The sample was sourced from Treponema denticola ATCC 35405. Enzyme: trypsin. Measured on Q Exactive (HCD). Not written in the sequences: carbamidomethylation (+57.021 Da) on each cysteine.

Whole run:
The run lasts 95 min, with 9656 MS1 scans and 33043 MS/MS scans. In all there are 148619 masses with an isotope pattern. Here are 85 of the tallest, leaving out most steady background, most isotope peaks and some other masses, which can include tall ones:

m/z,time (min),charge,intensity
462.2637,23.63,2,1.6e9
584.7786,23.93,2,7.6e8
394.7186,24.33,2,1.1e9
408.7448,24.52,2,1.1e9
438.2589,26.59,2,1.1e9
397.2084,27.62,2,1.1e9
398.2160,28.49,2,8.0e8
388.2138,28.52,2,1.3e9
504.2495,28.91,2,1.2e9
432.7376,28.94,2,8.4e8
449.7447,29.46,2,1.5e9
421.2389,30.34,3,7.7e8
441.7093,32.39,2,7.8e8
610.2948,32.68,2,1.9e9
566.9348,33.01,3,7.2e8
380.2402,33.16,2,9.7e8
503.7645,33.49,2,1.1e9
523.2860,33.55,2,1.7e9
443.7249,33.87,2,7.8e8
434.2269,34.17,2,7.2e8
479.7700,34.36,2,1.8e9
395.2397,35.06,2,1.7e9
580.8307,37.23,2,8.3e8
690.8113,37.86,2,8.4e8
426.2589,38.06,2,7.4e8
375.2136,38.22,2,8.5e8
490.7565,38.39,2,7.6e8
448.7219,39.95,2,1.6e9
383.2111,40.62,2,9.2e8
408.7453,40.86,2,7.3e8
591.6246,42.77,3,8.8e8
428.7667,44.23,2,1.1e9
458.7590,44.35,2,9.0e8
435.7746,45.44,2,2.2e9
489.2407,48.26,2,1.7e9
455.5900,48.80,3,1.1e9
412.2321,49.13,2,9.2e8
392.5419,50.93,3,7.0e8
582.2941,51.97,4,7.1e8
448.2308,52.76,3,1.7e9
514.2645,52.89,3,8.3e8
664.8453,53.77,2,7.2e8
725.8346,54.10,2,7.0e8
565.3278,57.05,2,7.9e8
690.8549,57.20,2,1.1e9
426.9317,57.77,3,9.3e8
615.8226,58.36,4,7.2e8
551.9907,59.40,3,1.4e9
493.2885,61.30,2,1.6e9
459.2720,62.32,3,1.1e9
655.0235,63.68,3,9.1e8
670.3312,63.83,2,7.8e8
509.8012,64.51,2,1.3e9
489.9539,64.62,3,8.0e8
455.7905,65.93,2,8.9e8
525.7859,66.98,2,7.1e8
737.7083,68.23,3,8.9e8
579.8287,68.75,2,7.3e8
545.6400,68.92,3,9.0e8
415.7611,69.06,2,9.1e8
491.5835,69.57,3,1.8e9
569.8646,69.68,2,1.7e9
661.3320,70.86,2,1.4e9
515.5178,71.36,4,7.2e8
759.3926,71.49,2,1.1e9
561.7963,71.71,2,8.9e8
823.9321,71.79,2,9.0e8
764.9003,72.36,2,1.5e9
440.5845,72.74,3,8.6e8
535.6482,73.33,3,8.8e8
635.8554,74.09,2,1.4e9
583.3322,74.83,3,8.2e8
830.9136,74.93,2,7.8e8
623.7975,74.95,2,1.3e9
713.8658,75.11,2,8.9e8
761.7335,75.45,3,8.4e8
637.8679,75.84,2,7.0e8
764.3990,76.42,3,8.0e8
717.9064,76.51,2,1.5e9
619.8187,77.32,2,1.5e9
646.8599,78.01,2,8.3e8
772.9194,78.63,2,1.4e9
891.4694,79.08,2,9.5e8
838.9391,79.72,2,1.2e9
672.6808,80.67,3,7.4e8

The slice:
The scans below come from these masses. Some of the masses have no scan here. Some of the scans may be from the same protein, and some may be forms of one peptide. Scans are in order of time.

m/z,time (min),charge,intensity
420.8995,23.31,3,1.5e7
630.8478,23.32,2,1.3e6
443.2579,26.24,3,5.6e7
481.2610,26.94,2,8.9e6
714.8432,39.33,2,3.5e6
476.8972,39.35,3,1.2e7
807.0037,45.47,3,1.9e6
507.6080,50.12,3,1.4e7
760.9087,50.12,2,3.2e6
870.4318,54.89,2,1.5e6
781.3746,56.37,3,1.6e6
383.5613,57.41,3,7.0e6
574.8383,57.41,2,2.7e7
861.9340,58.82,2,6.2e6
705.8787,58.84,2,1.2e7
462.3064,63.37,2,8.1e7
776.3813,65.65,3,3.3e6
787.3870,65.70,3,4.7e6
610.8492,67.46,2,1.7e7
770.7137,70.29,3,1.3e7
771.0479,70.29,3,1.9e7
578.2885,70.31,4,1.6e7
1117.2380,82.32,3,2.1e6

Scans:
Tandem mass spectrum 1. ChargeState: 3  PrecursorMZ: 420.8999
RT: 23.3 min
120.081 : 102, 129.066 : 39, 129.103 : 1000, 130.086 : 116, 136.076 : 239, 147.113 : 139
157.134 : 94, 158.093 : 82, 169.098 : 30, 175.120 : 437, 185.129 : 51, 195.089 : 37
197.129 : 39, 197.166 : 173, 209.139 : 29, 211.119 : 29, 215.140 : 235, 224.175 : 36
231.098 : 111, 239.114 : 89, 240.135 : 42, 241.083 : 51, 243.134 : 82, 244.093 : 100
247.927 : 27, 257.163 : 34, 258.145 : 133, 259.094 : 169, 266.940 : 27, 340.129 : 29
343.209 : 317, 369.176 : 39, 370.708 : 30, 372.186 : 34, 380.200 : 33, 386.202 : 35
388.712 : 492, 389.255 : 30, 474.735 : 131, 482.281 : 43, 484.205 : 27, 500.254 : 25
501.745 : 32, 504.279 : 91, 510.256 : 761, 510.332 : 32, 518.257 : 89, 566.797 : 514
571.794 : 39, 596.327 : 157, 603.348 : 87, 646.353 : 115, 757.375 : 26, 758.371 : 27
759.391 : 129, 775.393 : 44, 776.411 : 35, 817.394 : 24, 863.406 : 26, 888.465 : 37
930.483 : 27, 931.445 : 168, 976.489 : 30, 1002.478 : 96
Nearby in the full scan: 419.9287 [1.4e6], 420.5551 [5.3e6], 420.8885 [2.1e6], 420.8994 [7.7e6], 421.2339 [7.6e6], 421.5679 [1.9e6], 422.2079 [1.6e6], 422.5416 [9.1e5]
Candidate: KLAGDYNRPAR (95%)
Source protein: Peptidase, M48 family (TDE_0410, Q73QN3)
Peaks accounted for: [(510.256, "y9²⁺"), (566.797, "y10²⁺"), (388.712, "y6²⁺"), (175.120, "y1"), (343.209, "y3"), (136.076, "imm. Y"), (931.445, "y8-NH3"), (596.327, "y5-NH3"), (474.735, "y8²⁺"), (759.391, "y6-NH3"), (244.093, "internal AGD"), (1002.478, "y9-NH3"), (157.134, "internal LA-CO"), (158.093, "y1-NH3"), (185.129, "internal LA"), (482.281, "y4-NH3"), (129.066, "internal AG"), (224.175, "b2-H2O"), (776.411, "y6"), (380.200, "y6-NH3²⁺"), (501.745, "y9-NH3²⁺"), (169.098, "internal PA")]

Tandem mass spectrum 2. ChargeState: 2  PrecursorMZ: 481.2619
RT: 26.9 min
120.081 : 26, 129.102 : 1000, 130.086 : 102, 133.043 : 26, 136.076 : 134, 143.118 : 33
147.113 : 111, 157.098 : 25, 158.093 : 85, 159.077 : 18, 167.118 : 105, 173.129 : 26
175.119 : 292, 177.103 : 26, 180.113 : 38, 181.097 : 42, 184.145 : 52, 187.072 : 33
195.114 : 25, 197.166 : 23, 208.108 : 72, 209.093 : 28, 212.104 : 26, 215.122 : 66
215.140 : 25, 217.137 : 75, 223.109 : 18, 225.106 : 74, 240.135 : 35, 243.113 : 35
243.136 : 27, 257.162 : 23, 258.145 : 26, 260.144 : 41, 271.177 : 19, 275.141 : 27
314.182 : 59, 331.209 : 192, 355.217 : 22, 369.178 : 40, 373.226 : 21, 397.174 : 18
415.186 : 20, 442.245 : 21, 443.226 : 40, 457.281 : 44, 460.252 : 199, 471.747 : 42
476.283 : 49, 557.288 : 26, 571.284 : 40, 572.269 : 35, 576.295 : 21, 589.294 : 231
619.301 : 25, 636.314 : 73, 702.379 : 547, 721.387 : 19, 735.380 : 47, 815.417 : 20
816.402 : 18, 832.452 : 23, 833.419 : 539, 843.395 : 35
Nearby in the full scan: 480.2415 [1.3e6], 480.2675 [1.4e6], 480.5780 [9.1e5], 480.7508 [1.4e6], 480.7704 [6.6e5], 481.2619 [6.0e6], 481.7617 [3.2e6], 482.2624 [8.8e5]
Candidate: KMIEEGVR (99%)
Source protein: Imidazolonepropionase (hutI, Q73RN8)
Peaks accounted for: [(129.102, "internal GV-CO"), (702.379, "y6"), (833.419, "y7"), (175.119, "y1"), (589.294, "y5"), (460.252, "y4"), (331.209, "y3"), (158.093, "y1-NH3"), (314.182, "y3-NH3"), (260.144, "b2"), (443.226, "y4-NH3"), (571.284, "y5-H2O"), (572.269, "y5-NH3"), (243.113, "b2-NH3"), (187.072, "internal EG"), (243.136, "internal IE"), (157.098, "internal GV"), (215.140, "internal IE-CO"), (257.162, "y2-NH3"), (355.217, "b3-H2O"), (373.226, "b3"), (442.245, "y4-H2O"), (415.186, "internal EEGV"), (159.077, "internal EG-CO")]

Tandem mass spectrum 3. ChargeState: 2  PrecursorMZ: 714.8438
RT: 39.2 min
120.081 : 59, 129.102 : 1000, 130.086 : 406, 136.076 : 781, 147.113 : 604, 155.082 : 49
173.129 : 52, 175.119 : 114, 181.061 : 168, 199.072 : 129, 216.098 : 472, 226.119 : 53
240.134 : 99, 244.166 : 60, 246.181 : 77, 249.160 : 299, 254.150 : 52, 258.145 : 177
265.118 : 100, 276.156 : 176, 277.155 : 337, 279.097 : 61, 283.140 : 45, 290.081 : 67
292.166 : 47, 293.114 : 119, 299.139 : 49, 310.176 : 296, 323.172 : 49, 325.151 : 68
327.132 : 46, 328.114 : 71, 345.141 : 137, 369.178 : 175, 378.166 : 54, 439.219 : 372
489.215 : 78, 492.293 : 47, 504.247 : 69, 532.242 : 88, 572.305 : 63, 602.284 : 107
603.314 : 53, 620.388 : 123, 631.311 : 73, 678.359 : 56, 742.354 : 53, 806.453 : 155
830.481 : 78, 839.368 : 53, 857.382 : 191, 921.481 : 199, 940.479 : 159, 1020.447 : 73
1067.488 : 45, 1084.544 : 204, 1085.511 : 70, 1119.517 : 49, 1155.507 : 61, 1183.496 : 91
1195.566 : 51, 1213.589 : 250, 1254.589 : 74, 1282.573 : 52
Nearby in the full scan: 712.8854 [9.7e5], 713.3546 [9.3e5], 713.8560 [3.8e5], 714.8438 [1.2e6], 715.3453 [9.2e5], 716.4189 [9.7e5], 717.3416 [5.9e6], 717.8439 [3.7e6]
Candidate: SQEYDADRFAVK (99%)
Source protein: Peptidase, M48 family (TDE_0410, Q73QN3)
Peaks accounted for: [(129.102, "y1-H2O"), (136.076, "imm. Y"), (147.113, "y1"), (216.098, "b2"), (130.086, "y1-NH3"), (1213.589, "y10"), (1084.544, "y9"), (921.481, "y8"), (806.453, "y7"), (345.141, "b3"), (199.072, "b2-NH3"), (620.388, "y5"), (293.114, "internal EY"), (265.118, "internal EY-CO"), (1183.496, "b10"), (246.181, "y2"), (328.114, "b3-NH3"), (279.097, "internal YD"), (1155.507, "a10"), (120.081, "imm. F"), (1282.573, "b11"), (1195.566, "y10-H2O"), (327.132, "b3-H2O")]

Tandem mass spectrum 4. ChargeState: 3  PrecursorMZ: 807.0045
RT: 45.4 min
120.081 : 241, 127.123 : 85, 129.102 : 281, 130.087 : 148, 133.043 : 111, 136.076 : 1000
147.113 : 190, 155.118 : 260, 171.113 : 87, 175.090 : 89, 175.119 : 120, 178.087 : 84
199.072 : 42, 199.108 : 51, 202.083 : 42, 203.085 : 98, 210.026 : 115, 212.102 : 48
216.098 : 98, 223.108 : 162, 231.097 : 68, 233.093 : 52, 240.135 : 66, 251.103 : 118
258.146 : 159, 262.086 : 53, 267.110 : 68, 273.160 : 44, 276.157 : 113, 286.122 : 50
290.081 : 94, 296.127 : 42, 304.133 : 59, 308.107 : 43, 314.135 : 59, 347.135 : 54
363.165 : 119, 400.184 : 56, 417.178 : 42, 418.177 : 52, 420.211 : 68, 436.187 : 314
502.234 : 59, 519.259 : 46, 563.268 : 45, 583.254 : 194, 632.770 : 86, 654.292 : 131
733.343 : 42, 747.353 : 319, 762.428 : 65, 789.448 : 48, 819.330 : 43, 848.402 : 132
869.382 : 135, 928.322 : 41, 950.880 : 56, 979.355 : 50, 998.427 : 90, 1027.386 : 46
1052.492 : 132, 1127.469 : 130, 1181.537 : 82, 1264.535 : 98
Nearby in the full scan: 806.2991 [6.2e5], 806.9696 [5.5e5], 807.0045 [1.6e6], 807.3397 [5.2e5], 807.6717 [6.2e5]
Candidate: no confident match

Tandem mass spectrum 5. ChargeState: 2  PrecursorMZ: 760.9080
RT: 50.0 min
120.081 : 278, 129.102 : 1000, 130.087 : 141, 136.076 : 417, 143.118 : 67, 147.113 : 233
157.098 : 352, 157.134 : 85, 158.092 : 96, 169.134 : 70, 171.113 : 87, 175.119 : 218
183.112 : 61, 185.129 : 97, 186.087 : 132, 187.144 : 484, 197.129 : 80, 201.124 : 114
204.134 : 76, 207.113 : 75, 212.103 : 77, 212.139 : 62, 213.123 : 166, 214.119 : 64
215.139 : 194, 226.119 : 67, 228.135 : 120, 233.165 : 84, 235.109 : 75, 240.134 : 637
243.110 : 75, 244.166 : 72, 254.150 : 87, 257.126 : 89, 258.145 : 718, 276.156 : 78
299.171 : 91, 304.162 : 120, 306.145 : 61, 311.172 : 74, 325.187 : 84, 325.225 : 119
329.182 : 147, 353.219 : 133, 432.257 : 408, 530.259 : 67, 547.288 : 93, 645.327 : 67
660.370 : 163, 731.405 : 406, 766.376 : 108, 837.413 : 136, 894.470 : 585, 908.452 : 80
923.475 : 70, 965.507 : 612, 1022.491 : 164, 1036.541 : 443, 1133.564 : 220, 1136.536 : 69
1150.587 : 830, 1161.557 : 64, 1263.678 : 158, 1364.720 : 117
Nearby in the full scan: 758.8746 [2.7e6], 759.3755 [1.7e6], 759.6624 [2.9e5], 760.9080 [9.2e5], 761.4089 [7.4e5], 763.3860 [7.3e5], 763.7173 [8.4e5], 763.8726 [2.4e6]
Candidate: GVTINAAYAIDREK (99%)
Source protein: Imidazolonepropionase (hutI, Q73RN8)
Peaks accounted for: [(129.102, "a2"), (1150.587, "y10"), (258.145, "b3"), (240.134, "b3-H2O"), (965.507, "y8"), (894.470, "y7"), (187.144, "internal TI-CO"), (1036.541, "y9"), (136.076, "imm. Y"), (432.257, "y3"), (731.405, "y6"), (157.098, "b2"), (147.113, "y1"), (1133.564, "y10-NH3"), (215.139, "internal TI"), (660.370, "y5"), (1263.678, "y11"), (329.182, "internal TIN"), (130.087, "y1-NH3"), (353.219, "b4-H2O"), (186.087, "internal NA"), (228.135, "internal IN"), (1364.720, "y12"), (201.124, "internal VT"), (185.129, "internal AI"), (158.092, "internal NA-CO"), (547.288, "y4"), (299.171, "internal INA"), (257.126, "internal NAA"), (157.134, "internal AI-CO"), (197.129, "internal TI-H2O"), (276.156, "y2"), (235.109, "internal AY"), (207.113, "internal AY-CO"), (311.172, "internal TIN-H2O"), (530.259, "y4-NH3"), (306.145, "internal AAY"), (183.112, "internal VT-H2O")]

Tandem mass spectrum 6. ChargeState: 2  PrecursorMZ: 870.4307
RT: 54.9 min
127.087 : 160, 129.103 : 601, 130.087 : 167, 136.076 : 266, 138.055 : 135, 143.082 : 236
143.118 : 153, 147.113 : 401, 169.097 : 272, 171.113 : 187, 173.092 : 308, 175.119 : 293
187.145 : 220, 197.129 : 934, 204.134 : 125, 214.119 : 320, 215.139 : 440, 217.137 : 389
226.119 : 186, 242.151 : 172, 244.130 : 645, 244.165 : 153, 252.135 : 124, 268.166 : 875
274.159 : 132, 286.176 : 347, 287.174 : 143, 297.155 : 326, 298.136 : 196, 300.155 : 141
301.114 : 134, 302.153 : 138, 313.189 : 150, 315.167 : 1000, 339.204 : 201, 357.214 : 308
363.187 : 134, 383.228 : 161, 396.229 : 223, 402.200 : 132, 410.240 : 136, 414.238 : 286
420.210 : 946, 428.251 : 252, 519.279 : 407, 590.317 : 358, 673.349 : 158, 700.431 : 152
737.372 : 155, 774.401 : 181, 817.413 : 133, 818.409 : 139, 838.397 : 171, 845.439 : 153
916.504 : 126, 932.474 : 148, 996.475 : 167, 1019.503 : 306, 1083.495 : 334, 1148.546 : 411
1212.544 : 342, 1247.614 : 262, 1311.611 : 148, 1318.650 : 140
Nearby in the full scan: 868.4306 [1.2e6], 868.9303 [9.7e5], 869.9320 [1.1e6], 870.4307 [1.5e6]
Candidate: ITAAAVESSATM[Oxidation]AVGSEK selected as M+1 (99%)
Source protein: Peptidase, M48 family (TDE_0410, Q73QN3)
Peaks accounted for: [(315.167, "internal TAAA"), (420.210, "y4"), (197.129, "b2-H2O"), (268.166, "b3-H2O"), (244.130, "internal TAA"), (129.103, "y1-H2O"), (215.139, "b2"), (1148.546, "y12-CH4SO"), (519.279, "y5"), (147.113, "y1"), (590.317, "y6"), (286.176, "b3"), (1212.544, "y12"), (1083.495, "y11"), (214.119, "internal AAA"), (173.092, "internal TA"), (357.214, "b4"), (1019.503, "y11-CH4SO"), (1247.614, "y13-CH4SO"), (428.251, "b5"), (143.082, "internal AA"), (187.145, "a2"), (339.204, "b4-H2O"), (171.113, "internal AV"), (226.119, "internal TAA-H2O"), (774.401, "y8-CH4SO"), (242.151, "internal AAV"), (838.397, "y8"), (130.087, "y1-NH3"), (996.475, "y10"), (673.349, "y7-CH4SO"), (143.118, "internal AV-CO"), (845.439, "y9-CH4SO"), (313.189, "internal AAAV"), (1311.611, "y13"), (932.474, "y10-CH4SO"), (300.155, "internal AVE"), (1318.650, "y14-CH4SO"), (410.240, "b5-H2O"), (363.187, "y3"), (402.200, "y4-H2O")]

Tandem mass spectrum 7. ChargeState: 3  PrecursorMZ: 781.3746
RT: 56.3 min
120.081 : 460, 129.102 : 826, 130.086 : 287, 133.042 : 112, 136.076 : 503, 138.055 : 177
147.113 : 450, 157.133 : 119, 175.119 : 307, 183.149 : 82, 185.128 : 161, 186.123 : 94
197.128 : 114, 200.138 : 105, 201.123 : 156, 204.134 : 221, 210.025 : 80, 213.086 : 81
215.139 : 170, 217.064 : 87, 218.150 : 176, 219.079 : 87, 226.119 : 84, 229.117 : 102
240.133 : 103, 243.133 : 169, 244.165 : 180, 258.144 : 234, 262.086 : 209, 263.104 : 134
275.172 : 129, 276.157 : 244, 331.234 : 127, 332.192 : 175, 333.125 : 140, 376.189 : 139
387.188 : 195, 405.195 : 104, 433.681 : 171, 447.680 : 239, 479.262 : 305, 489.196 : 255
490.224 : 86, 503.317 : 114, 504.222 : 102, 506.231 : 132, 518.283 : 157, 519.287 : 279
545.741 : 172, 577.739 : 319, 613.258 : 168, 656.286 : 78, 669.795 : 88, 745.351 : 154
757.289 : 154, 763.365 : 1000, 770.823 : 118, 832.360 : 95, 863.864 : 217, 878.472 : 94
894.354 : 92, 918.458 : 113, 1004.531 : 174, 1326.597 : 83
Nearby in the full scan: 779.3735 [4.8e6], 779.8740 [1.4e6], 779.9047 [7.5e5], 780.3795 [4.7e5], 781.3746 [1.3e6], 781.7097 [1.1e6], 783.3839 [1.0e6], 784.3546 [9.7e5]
Candidate: M[Oxidation]NAHSAEHLM[Oxidation]AISDEGITALAK (99%)
Source protein: Imidazolonepropionase (hutI, Q73RN8)
Peaks accounted for: [(129.102, "y1-H2O"), (147.113, "y1"), (577.739, "b10²⁺"), (130.086, "y1-NH3"), (447.680, "b8²⁺"), (863.864, "b16²⁺"), (262.086, "b2"), (387.188, "internal AISD"), (218.150, "y2"), (1004.531, "y10"), (613.258, "b11²⁺"), (201.123, "y2-NH3"), (757.289, "b7"), (333.125, "b3"), (331.234, "y3"), (770.823, "b14²⁺"), (503.317, "y5"), (200.138, "y2-H2O"), (504.222, "b9²⁺"), (894.354, "b8"), (669.795, "b12²⁺")]

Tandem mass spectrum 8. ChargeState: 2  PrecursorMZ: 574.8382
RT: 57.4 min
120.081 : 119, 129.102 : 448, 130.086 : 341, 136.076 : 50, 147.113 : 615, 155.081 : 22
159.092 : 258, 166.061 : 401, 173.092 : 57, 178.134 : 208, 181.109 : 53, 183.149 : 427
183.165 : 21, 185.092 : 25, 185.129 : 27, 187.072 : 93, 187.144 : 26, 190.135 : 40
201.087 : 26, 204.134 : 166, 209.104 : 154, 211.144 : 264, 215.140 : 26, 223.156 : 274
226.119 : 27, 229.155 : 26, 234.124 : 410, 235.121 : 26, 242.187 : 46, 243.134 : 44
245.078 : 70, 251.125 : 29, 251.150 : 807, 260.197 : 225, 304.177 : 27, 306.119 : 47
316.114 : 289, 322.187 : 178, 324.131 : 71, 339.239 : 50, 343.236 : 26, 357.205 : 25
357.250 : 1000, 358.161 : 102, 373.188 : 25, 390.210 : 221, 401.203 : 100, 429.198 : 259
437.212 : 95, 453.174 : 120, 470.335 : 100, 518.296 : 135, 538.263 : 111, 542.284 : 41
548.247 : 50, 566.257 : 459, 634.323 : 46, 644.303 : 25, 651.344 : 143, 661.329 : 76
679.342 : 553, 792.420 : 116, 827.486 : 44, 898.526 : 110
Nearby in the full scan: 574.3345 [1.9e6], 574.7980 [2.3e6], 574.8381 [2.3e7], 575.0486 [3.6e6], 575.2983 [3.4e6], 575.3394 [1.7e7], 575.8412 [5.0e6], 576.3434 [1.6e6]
Candidate: LHADEIIPLK (99%)
Source protein: Imidazolonepropionase (hutI, Q73RN8)
Peaks accounted for: [(357.250, "y3"), (251.150, "b2"), (147.113, "y1"), (679.342, "b6"), (566.257, "b5"), (129.102, "y1-H2O"), (183.149, "internal IP-CO"), (130.086, "y1-NH3"), (316.114, "internal ADE"), (223.156, "a2"), (211.144, "internal IP"), (429.198, "internal ADEI"), (260.197, "y2"), (322.187, "b3"), (209.104, "internal HA"), (651.344, "a6"), (518.296, "y9²⁺"), (453.174, "internal HADE"), (792.420, "b7"), (538.263, "a5"), (898.526, "y8"), (358.161, "internal DEI"), (470.335, "y4"), (437.212, "b4"), (187.072, "internal AD"), (661.329, "b6-H2O"), (324.131, "internal HAD"), (245.078, "internal DE"), (181.109, "internal HA-CO"), (339.239, "y3-H2O"), (548.247, "b5-H2O"), (242.187, "y2-H2O"), (827.486, "y7"), (243.134, "internal EI"), (304.177, "b3-H2O"), (215.140, "internal EI-CO")]

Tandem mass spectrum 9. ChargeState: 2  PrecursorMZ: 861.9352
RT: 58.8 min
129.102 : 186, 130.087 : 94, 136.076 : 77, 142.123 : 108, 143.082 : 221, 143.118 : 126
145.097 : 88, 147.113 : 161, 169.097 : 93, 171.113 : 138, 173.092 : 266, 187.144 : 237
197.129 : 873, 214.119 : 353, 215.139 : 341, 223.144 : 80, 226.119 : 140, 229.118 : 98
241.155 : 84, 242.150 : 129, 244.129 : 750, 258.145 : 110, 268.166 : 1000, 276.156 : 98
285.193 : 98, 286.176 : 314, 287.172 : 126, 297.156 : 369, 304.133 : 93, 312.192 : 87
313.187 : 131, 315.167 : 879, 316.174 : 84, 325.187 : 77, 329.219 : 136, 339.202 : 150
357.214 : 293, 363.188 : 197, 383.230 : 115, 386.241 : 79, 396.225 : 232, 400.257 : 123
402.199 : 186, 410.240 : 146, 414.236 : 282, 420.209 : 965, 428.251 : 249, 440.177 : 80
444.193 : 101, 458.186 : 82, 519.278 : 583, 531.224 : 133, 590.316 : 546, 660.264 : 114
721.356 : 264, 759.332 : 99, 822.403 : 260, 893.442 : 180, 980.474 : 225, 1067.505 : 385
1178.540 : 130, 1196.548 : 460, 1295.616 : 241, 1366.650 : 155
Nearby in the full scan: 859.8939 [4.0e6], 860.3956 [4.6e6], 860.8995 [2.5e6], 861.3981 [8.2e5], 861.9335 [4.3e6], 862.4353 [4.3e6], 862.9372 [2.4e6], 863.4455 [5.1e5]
Candidate: ITAAAVESSATMAVGSEK (99%)
Source protein: Peptidase, M48 family (TDE_0410, Q73QN3)
Peaks accounted for: [(268.166, "b3-H2O"), (420.209, "y4"), (315.167, "internal TAAA"), (197.129, "b2-H2O"), (244.129, "internal TAA"), (519.278, "y5"), (590.316, "y6"), (1196.548, "y12"), (1067.505, "y11"), (214.119, "internal AAA"), (215.139, "b2"), (286.176, "b3"), (357.214, "b4"), (173.092, "internal TA"), (721.356, "y7"), (822.403, "y8"), (428.251, "b5"), (1295.616, "y13"), (187.144, "a2"), (980.474, "y10"), (143.082, "internal AA"), (363.188, "y3"), (129.102, "y1-H2O"), (402.199, "y4-H2O"), (893.442, "y9"), (147.113, "y1"), (1366.650, "y14"), (339.202, "b4-H2O"), (410.240, "b5-H2O"), (226.119, "internal TAA-H2O"), (171.113, "internal AV"), (329.219, "a4"), (313.187, "internal AAAV"), (1178.540, "y12-H2O"), (242.150, "internal AAV"), (143.118, "internal AV-CO"), (400.257, "a5"), (258.145, "y2-H2O"), (229.118, "internal VE"), (276.156, "y2"), (130.087, "y1-NH3"), (304.133, "internal ATM"), (145.097, "internal TA-CO")]

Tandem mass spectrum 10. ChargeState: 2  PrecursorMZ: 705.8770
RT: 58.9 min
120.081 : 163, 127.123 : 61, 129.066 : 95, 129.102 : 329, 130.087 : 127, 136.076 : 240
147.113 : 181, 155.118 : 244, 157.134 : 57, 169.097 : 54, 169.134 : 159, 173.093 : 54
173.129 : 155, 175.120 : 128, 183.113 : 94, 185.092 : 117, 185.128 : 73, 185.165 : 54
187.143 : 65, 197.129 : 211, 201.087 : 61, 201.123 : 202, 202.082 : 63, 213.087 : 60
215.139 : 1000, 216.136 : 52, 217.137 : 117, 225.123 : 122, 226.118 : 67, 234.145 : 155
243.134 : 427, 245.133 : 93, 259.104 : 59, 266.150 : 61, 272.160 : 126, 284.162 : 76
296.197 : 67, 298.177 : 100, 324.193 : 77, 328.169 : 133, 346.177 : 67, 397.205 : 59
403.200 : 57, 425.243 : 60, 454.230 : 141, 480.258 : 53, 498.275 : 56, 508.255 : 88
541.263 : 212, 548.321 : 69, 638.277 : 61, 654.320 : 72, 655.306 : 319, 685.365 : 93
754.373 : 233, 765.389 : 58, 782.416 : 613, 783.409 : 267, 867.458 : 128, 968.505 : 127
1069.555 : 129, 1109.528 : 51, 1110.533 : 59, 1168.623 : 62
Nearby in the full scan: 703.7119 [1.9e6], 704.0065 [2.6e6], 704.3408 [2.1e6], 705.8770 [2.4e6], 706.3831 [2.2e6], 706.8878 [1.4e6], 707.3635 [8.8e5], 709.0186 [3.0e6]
Candidate: EIVTTLVNSGYSK (99%)
Source protein: Peptidase, M48 family (TDE_0410, Q73QN3)
Peaks accounted for: [(215.139, "a2"), (243.134, "b2"), (129.102, "y1-H2O"), (655.306, "y6"), (136.076, "imm. Y"), (754.373, "y7"), (541.263, "y5"), (201.123, "internal VT"), (147.113, "y1"), (173.129, "internal VT-CO"), (234.145, "y2"), (454.230, "y4"), (1069.555, "y10"), (867.458, "y8"), (968.505, "y9"), (130.087, "y1-NH3"), (225.123, "b2-H2O"), (183.113, "internal VT-H2O"), (324.193, "b3-H2O"), (202.082, "internal NS"), (1168.623, "y11"), (638.277, "y6-NH3"), (425.243, "b4-H2O"), (259.104, "internal NSG"), (397.205, "y3"), (216.136, "y2-H2O")]

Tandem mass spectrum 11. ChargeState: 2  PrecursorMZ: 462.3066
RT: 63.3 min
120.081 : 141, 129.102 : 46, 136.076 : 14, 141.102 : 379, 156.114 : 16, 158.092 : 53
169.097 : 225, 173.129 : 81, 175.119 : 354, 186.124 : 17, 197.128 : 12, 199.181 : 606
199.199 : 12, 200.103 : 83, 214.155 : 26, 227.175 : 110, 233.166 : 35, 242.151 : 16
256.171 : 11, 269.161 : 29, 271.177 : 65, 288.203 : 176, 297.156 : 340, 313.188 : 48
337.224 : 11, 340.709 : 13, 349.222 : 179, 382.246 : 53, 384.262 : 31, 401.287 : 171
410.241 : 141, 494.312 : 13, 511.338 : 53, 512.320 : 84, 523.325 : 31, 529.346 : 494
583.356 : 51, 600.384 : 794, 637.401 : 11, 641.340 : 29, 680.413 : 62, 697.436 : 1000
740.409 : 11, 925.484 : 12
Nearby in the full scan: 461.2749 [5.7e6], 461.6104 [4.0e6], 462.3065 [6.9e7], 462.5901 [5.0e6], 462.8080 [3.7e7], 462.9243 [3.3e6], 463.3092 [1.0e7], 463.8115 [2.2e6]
Candidate: LLPAQILR (98%)
Source protein: Imidazolonepropionase (hutI, Q73RN8)
Peaks accounted for: [(697.436, "y6"), (600.384, "y5"), (199.181, "a2"), (529.346, "y4"), (141.102, "internal PA-CO"), (175.119, "y1"), (297.156, "internal PAQ"), (169.097, "internal PA"), (349.222, "y6²⁺"), (288.203, "y2"), (401.287, "y3"), (410.241, "internal LPAQ"), (227.175, "b2"), (512.320, "y4-NH3"), (200.103, "internal AQ"), (271.177, "y2-NH3"), (680.413, "y6-NH3"), (158.092, "y1-NH3"), (511.338, "y4-H2O"), (583.356, "y5-NH3"), (313.188, "internal AQI"), (384.262, "y3-NH3"), (523.325, "b5"), (214.155, "internal QI-CO"), (242.151, "internal QI"), (340.709, "y6-NH3²⁺")]

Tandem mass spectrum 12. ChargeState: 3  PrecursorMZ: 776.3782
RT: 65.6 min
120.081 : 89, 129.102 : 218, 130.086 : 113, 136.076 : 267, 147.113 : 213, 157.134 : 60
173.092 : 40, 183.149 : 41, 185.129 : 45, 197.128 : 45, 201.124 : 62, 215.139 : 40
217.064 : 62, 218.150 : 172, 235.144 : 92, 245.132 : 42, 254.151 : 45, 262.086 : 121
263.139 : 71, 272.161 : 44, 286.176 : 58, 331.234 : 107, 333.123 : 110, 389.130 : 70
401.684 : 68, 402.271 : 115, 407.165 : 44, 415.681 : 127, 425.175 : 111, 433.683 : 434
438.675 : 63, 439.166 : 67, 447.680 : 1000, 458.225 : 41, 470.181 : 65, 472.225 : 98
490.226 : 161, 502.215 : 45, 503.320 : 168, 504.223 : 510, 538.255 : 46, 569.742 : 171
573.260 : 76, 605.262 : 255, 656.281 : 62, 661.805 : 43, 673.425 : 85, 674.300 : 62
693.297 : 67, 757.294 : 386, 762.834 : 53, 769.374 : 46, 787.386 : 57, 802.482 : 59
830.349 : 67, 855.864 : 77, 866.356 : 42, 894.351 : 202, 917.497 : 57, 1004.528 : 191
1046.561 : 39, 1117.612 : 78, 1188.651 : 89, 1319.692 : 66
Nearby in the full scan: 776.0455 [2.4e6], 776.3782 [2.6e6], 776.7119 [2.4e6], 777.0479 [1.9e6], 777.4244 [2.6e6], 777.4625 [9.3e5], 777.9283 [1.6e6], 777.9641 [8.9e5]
Candidate: M[Oxidation]NAHSAEHLMAISDEGITALAK selected as M+1 (99%)
Source protein: Imidazolonepropionase (hutI, Q73RN8)
Peaks accounted for: [(447.680, "b8²⁺"), (504.223, "b9²⁺"), (757.294, "b7"), (605.262, "b11²⁺"), (129.102, "y1-H2O"), (147.113, "y1"), (894.351, "b8"), (1004.528, "y10"), (218.150, "y2"), (569.742, "b10²⁺"), (503.320, "y5"), (262.086, "b2"), (402.271, "y4"), (130.086, "y1-NH3"), (333.123, "b3"), (331.234, "y3"), (1188.651, "y12"), (673.425, "y7"), (1117.612, "y11"), (855.864, "b16²⁺"), (389.130, "internal SDEG"), (693.297, "b7-CH4SO"), (439.166, "b8-NH3²⁺"), (1319.692, "y13"), (470.181, "b4"), (438.675, "b8-H2O²⁺"), (201.124, "y2-NH3"), (157.134, "internal AI-CO"), (286.176, "internal ITA"), (917.497, "y9"), (762.834, "b14²⁺"), (185.129, "internal AI"), (254.151, "internal AIS-H2O"), (197.128, "internal IT-H2O"), (272.161, "internal AIS"), (661.805, "b12²⁺"), (866.356, "a8"), (245.132, "internal LM"), (173.092, "internal TA"), (215.139, "internal IT")]

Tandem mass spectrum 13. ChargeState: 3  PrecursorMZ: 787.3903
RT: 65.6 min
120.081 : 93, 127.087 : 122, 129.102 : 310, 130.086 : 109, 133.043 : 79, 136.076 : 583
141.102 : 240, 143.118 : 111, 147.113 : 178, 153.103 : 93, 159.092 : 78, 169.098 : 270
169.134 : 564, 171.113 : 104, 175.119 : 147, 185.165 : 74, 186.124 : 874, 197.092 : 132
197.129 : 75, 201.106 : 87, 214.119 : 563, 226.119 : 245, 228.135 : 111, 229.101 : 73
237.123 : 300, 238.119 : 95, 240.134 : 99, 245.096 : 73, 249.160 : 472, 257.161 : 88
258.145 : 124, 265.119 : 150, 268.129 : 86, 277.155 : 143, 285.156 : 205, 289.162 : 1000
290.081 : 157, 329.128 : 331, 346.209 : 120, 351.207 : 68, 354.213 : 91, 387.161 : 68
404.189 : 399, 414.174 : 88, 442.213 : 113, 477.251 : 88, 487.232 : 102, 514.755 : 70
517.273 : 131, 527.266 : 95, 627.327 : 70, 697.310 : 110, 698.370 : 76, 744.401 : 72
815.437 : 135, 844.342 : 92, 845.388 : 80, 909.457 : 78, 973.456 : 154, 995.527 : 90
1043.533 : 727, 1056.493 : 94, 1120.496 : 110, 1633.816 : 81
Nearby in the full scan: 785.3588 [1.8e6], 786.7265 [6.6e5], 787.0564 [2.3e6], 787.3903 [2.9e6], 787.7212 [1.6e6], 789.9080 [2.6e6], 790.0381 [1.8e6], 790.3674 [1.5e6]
Candidate: unknown

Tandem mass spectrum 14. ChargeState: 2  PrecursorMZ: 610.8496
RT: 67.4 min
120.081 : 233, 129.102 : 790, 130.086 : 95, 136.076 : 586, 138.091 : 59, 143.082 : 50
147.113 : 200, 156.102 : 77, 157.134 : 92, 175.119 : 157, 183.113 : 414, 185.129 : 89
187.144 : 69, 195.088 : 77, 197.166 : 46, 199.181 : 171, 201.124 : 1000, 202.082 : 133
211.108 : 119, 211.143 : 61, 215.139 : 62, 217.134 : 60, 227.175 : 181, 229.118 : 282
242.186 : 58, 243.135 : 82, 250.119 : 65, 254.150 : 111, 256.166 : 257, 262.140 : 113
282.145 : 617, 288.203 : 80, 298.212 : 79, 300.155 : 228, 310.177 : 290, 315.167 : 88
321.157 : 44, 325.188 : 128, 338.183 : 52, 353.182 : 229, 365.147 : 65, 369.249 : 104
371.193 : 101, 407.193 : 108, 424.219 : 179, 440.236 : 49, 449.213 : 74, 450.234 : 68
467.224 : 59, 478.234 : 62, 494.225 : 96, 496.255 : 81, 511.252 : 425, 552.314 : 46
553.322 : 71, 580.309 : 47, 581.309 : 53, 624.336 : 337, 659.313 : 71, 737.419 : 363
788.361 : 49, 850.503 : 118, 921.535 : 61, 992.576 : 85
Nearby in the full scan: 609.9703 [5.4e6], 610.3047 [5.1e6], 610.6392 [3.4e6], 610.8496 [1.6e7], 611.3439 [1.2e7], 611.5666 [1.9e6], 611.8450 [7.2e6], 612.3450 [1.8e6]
Candidate: EVAAIILSNYK (99%)
Source protein: Peptidase, M48 family (TDE_0410, Q73QN3)
Peaks accounted for: [(201.124, "a2"), (129.102, "y1-H2O"), (282.145, "b3-H2O"), (136.076, "imm. Y"), (511.252, "y4"), (737.419, "y6"), (624.336, "y5"), (310.177, "y2"), (229.118, "b2"), (256.166, "internal AAI"), (353.182, "b4-H2O"), (300.155, "b3"), (147.113, "y1"), (227.175, "internal II"), (424.219, "y3"), (199.181, "internal II-CO"), (202.082, "internal SN"), (211.108, "b2-H2O"), (850.503, "y7"), (407.193, "y3-NH3"), (369.249, "internal AAII"), (371.193, "b4"), (494.225, "y4-NH3"), (130.086, "y1-NH3"), (157.134, "internal AI-CO"), (185.129, "internal AI"), (315.167, "internal LSN"), (992.576, "y9"), (298.212, "internal AII"), (365.147, "internal SNY"), (921.535, "y8"), (143.082, "internal AA")]
Probably mixed in: ELSHLPSLYEYSAYR, 3+, precursor 609.97. Ions: y1 175.119, b2 243.135, y2 338.183, b4 467.224, y4 496.255, b5 580.309, y5 659.313, y6 788.361

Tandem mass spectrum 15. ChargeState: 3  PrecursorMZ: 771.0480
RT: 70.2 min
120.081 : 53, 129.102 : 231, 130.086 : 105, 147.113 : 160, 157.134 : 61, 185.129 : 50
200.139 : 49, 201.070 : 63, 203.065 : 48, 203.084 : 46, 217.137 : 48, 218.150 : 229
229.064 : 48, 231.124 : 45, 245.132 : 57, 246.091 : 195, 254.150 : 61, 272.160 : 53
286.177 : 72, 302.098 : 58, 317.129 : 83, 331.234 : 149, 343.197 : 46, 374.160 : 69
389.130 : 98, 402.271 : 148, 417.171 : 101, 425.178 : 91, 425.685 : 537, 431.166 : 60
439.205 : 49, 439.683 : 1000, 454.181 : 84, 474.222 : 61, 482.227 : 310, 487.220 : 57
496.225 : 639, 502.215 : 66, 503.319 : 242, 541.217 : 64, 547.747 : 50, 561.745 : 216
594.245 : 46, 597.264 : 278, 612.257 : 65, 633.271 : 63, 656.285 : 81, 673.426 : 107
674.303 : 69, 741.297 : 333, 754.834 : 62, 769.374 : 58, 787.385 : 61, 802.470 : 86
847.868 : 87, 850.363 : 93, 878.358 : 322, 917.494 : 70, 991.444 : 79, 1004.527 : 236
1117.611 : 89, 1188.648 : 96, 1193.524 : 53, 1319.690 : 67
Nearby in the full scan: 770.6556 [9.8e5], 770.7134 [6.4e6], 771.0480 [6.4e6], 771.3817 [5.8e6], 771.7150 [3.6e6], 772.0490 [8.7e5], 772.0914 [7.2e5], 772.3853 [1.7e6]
Candidate: MNAHSAEHLMAISDEGITALAK selected as M+1 (99%)
Source protein: Imidazolonepropionase (hutI, Q73RN8)
Peaks accounted for: [(439.683, "b8²⁺"), (496.225, "b9²⁺"), (741.297, "b7"), (878.358, "b8"), (597.264, "b11²⁺"), (503.319, "y5"), (1004.527, "y10"), (129.102, "y1-H2O"), (218.150, "y2"), (561.745, "b10²⁺"), (246.091, "b2"), (147.113, "y1"), (331.234, "y3"), (402.271, "y4"), (673.426, "y7"), (130.086, "y1-NH3"), (389.130, "internal SDEG"), (1188.648, "y12"), (850.363, "a8"), (425.178, "internal HSAE"), (1117.611, "y11"), (847.868, "b16²⁺"), (802.470, "y8"), (317.129, "b3"), (991.444, "b9"), (286.177, "internal ITA"), (917.494, "y9"), (1319.690, "y13"), (612.257, "b6"), (541.217, "b5"), (754.834, "b14²⁺"), (157.134, "internal AI-CO"), (254.150, "internal AIS-H2O"), (431.166, "b8-NH3²⁺"), (302.098, "internal DEG"), (487.220, "b9-H2O²⁺"), (245.132, "internal LM"), (272.160, "internal AIS"), (1193.524, "b11"), (185.129, "internal AI"), (200.139, "y2-H2O"), (203.065, "internal SD"), (217.137, "internal LM-CO"), (229.064, "b2-NH3"), (594.245, "b6-H2O"), (203.084, "internal MA"), (343.197, "internal GITA")]

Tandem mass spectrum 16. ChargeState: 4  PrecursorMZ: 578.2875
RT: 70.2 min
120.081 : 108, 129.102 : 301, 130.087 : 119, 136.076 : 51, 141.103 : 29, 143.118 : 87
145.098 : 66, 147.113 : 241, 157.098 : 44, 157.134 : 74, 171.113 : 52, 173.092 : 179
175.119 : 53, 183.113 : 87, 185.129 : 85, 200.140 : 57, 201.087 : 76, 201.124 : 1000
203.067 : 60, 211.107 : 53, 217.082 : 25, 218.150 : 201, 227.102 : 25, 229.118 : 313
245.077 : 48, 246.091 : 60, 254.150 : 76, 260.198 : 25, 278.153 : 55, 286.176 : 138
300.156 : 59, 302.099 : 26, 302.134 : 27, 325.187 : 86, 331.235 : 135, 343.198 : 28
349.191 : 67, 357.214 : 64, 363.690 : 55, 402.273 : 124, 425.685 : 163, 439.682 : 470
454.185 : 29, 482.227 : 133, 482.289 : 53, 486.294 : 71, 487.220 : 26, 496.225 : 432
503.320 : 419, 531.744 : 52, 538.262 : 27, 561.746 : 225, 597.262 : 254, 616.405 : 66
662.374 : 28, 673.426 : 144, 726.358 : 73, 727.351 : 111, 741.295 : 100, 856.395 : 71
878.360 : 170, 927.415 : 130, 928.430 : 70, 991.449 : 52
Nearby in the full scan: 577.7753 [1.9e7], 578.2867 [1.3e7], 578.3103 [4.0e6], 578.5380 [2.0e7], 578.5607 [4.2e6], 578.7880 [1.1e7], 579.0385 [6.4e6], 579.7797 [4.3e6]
Compared with scan 7, the neutral mass is about 31.98 Da lighter. Shared peaks include that scan's y1, y2, y3 and y5. Moved by the same mass, divided by the ion's charge: that scan's b10²⁺ to 561.746, b11²⁺ to 597.262.
Candidate: MNAHSAEHLMAISDEGITALAK (99%)
Source protein: Imidazolonepropionase (hutI, Q73RN8)
Peaks accounted for: [(201.124, "y2-NH3"), (439.682, "b8²⁺"), (496.225, "b9²⁺"), (503.320, "y5"), (129.102, "y1-H2O"), (597.262, "b11²⁺"), (147.113, "y1"), (561.746, "b10²⁺"), (218.150, "y2"), (173.092, "internal TA"), (878.360, "b8"), (673.426, "y7"), (286.176, "internal ITA"), (331.235, "y3"), (402.273, "y4"), (130.087, "y1-NH3"), (741.295, "b7"), (143.118, "internal GI-CO"), (185.129, "internal AI"), (201.087, "internal AE"), (157.134, "internal AI-CO"), (486.294, "y5-NH3"), (145.098, "internal TA-CO"), (616.405, "y6"), (357.214, "internal TALA"), (203.067, "internal SD"), (246.091, "b2"), (300.156, "internal EGI"), (200.140, "y2-H2O"), (171.113, "internal GI"), (991.449, "b9"), (245.077, "internal DE"), (454.185, "b4"), (343.198, "internal GITA"), (302.099, "internal DEG"), (487.220, "b9-H2O²⁺"), (217.082, "internal DE-CO")]

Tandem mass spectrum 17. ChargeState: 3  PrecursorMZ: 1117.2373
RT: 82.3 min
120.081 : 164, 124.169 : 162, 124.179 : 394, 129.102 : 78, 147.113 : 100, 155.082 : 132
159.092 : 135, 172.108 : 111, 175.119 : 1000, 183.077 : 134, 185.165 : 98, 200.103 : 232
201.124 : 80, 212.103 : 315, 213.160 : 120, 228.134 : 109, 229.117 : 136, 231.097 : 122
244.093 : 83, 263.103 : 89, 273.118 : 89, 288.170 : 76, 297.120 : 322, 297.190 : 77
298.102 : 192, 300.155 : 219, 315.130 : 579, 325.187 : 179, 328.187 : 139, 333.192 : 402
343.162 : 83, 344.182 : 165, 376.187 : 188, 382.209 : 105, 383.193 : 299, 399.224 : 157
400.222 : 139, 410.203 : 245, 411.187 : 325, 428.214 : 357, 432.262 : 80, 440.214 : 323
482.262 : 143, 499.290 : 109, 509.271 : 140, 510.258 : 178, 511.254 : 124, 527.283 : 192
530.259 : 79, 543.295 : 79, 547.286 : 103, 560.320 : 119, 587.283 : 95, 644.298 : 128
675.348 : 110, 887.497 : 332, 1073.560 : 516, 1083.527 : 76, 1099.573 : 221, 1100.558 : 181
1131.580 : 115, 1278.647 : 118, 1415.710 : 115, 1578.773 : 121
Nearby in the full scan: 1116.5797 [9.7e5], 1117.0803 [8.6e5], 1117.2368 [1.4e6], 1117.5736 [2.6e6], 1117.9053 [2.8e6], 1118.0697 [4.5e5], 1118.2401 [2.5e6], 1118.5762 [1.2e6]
Candidate: QADLVIFDAPNIDFLVYHFGVNSVDQVWK (90%)
Source protein: Imidazolonepropionase (hutI, Q73RN8)
Peaks accounted for: [(315.130, "b3"), (333.192, "y2"), (428.214, "b4"), (411.187, "b4-NH3"), (440.214, "internal PNID"), (297.120, "b3-H2O"), (410.203, "b4-H2O"), (200.103, "b2"), (300.155, "internal ADL"), (527.283, "b5"), (298.102, "b3-NH3"), (376.187, "internal IFD"), (325.187, "internal PNI"), (510.258, "b5-NH3"), (120.081, "imm. F"), (399.224, "internal ADLV"), (509.271, "b5-H2O"), (400.222, "a4"), (328.187, "internal DLV"), (159.092, "imm. W"), (183.077, "b2-NH3"), (1578.773, "y13"), (560.320, "y4"), (1278.647, "y11"), (1415.710, "y12"), (1131.580, "y10"), (172.108, "a2"), (675.348, "y5"), (499.290, "a5"), (147.113, "y1"), (587.283, "internal PNIDF"), (343.162, "internal NID"), (432.262, "y3"), (543.295, "y4-NH3"), (129.102, "y1-H2O")]

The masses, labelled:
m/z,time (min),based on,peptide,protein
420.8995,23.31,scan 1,KLAGDYNRPAR,"Peptidase, M48 family (Q73QN3)"
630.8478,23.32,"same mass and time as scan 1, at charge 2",KLAGDYNRPAR,"Peptidase, M48 family (Q73QN3)"
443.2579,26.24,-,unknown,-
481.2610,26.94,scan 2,KMIEEGVR,hutI
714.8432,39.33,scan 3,SQEYDADRFAVK,"Peptidase, M48 family (Q73QN3)"
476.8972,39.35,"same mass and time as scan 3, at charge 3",SQEYDADRFAVK,"Peptidase, M48 family (Q73QN3)"
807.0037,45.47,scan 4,unknown,-
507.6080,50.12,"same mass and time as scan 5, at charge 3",GVTINAAYAIDREK,hutI
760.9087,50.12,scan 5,GVTINAAYAIDREK,hutI
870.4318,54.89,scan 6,ITAAAVESSATM[Oxidation]AVGSEK selected as M+1,"Peptidase, M48 family (Q73QN3)"
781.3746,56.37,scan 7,M[Oxidation]NAHSAEHLM[Oxidation]AISDEGITALAK,hutI
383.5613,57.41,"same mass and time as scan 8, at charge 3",LHADEIIPLK,hutI
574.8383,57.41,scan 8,LHADEIIPLK,hutI
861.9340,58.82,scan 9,ITAAAVESSATMAVGSEK,"Peptidase, M48 family (Q73QN3)"
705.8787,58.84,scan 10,EIVTTLVNSGYSK,"Peptidase, M48 family (Q73QN3)"
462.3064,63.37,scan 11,LLPAQILR,hutI
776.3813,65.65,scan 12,M[Oxidation]NAHSAEHLMAISDEGITALAK selected as M+1,hutI
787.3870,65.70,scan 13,unknown,-
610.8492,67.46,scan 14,EVAAIILSNYK,"Peptidase, M48 family (Q73QN3)"
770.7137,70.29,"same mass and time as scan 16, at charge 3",MNAHSAEHLMAISDEGITALAK,hutI
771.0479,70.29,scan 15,MNAHSAEHLMAISDEGITALAK selected as M+1,hutI
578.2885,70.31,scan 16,MNAHSAEHLMAISDEGITALAK,hutI
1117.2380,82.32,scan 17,QADLVIFDAPNIDFLVYHFGVNSVDQVWK,hutI

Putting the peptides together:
- Scans 1, 3, 6, 9, 10 and 14: 5 peptides of Peptidase, M48 family (TDE_0410, Q73QN3). These scans cover residues 62-72, 164-181, 194-218 and 268-278 of its 288 residues.
- Scans 2, 5, 7, 8, 11, 12, 15, 16 and 17: 6 peptides of Imidazolonepropionase (hutI, Q73RN8). These scans cover residues 239-248, 256-277, 302-309, 339-360 and 370-398 of its 413 residues.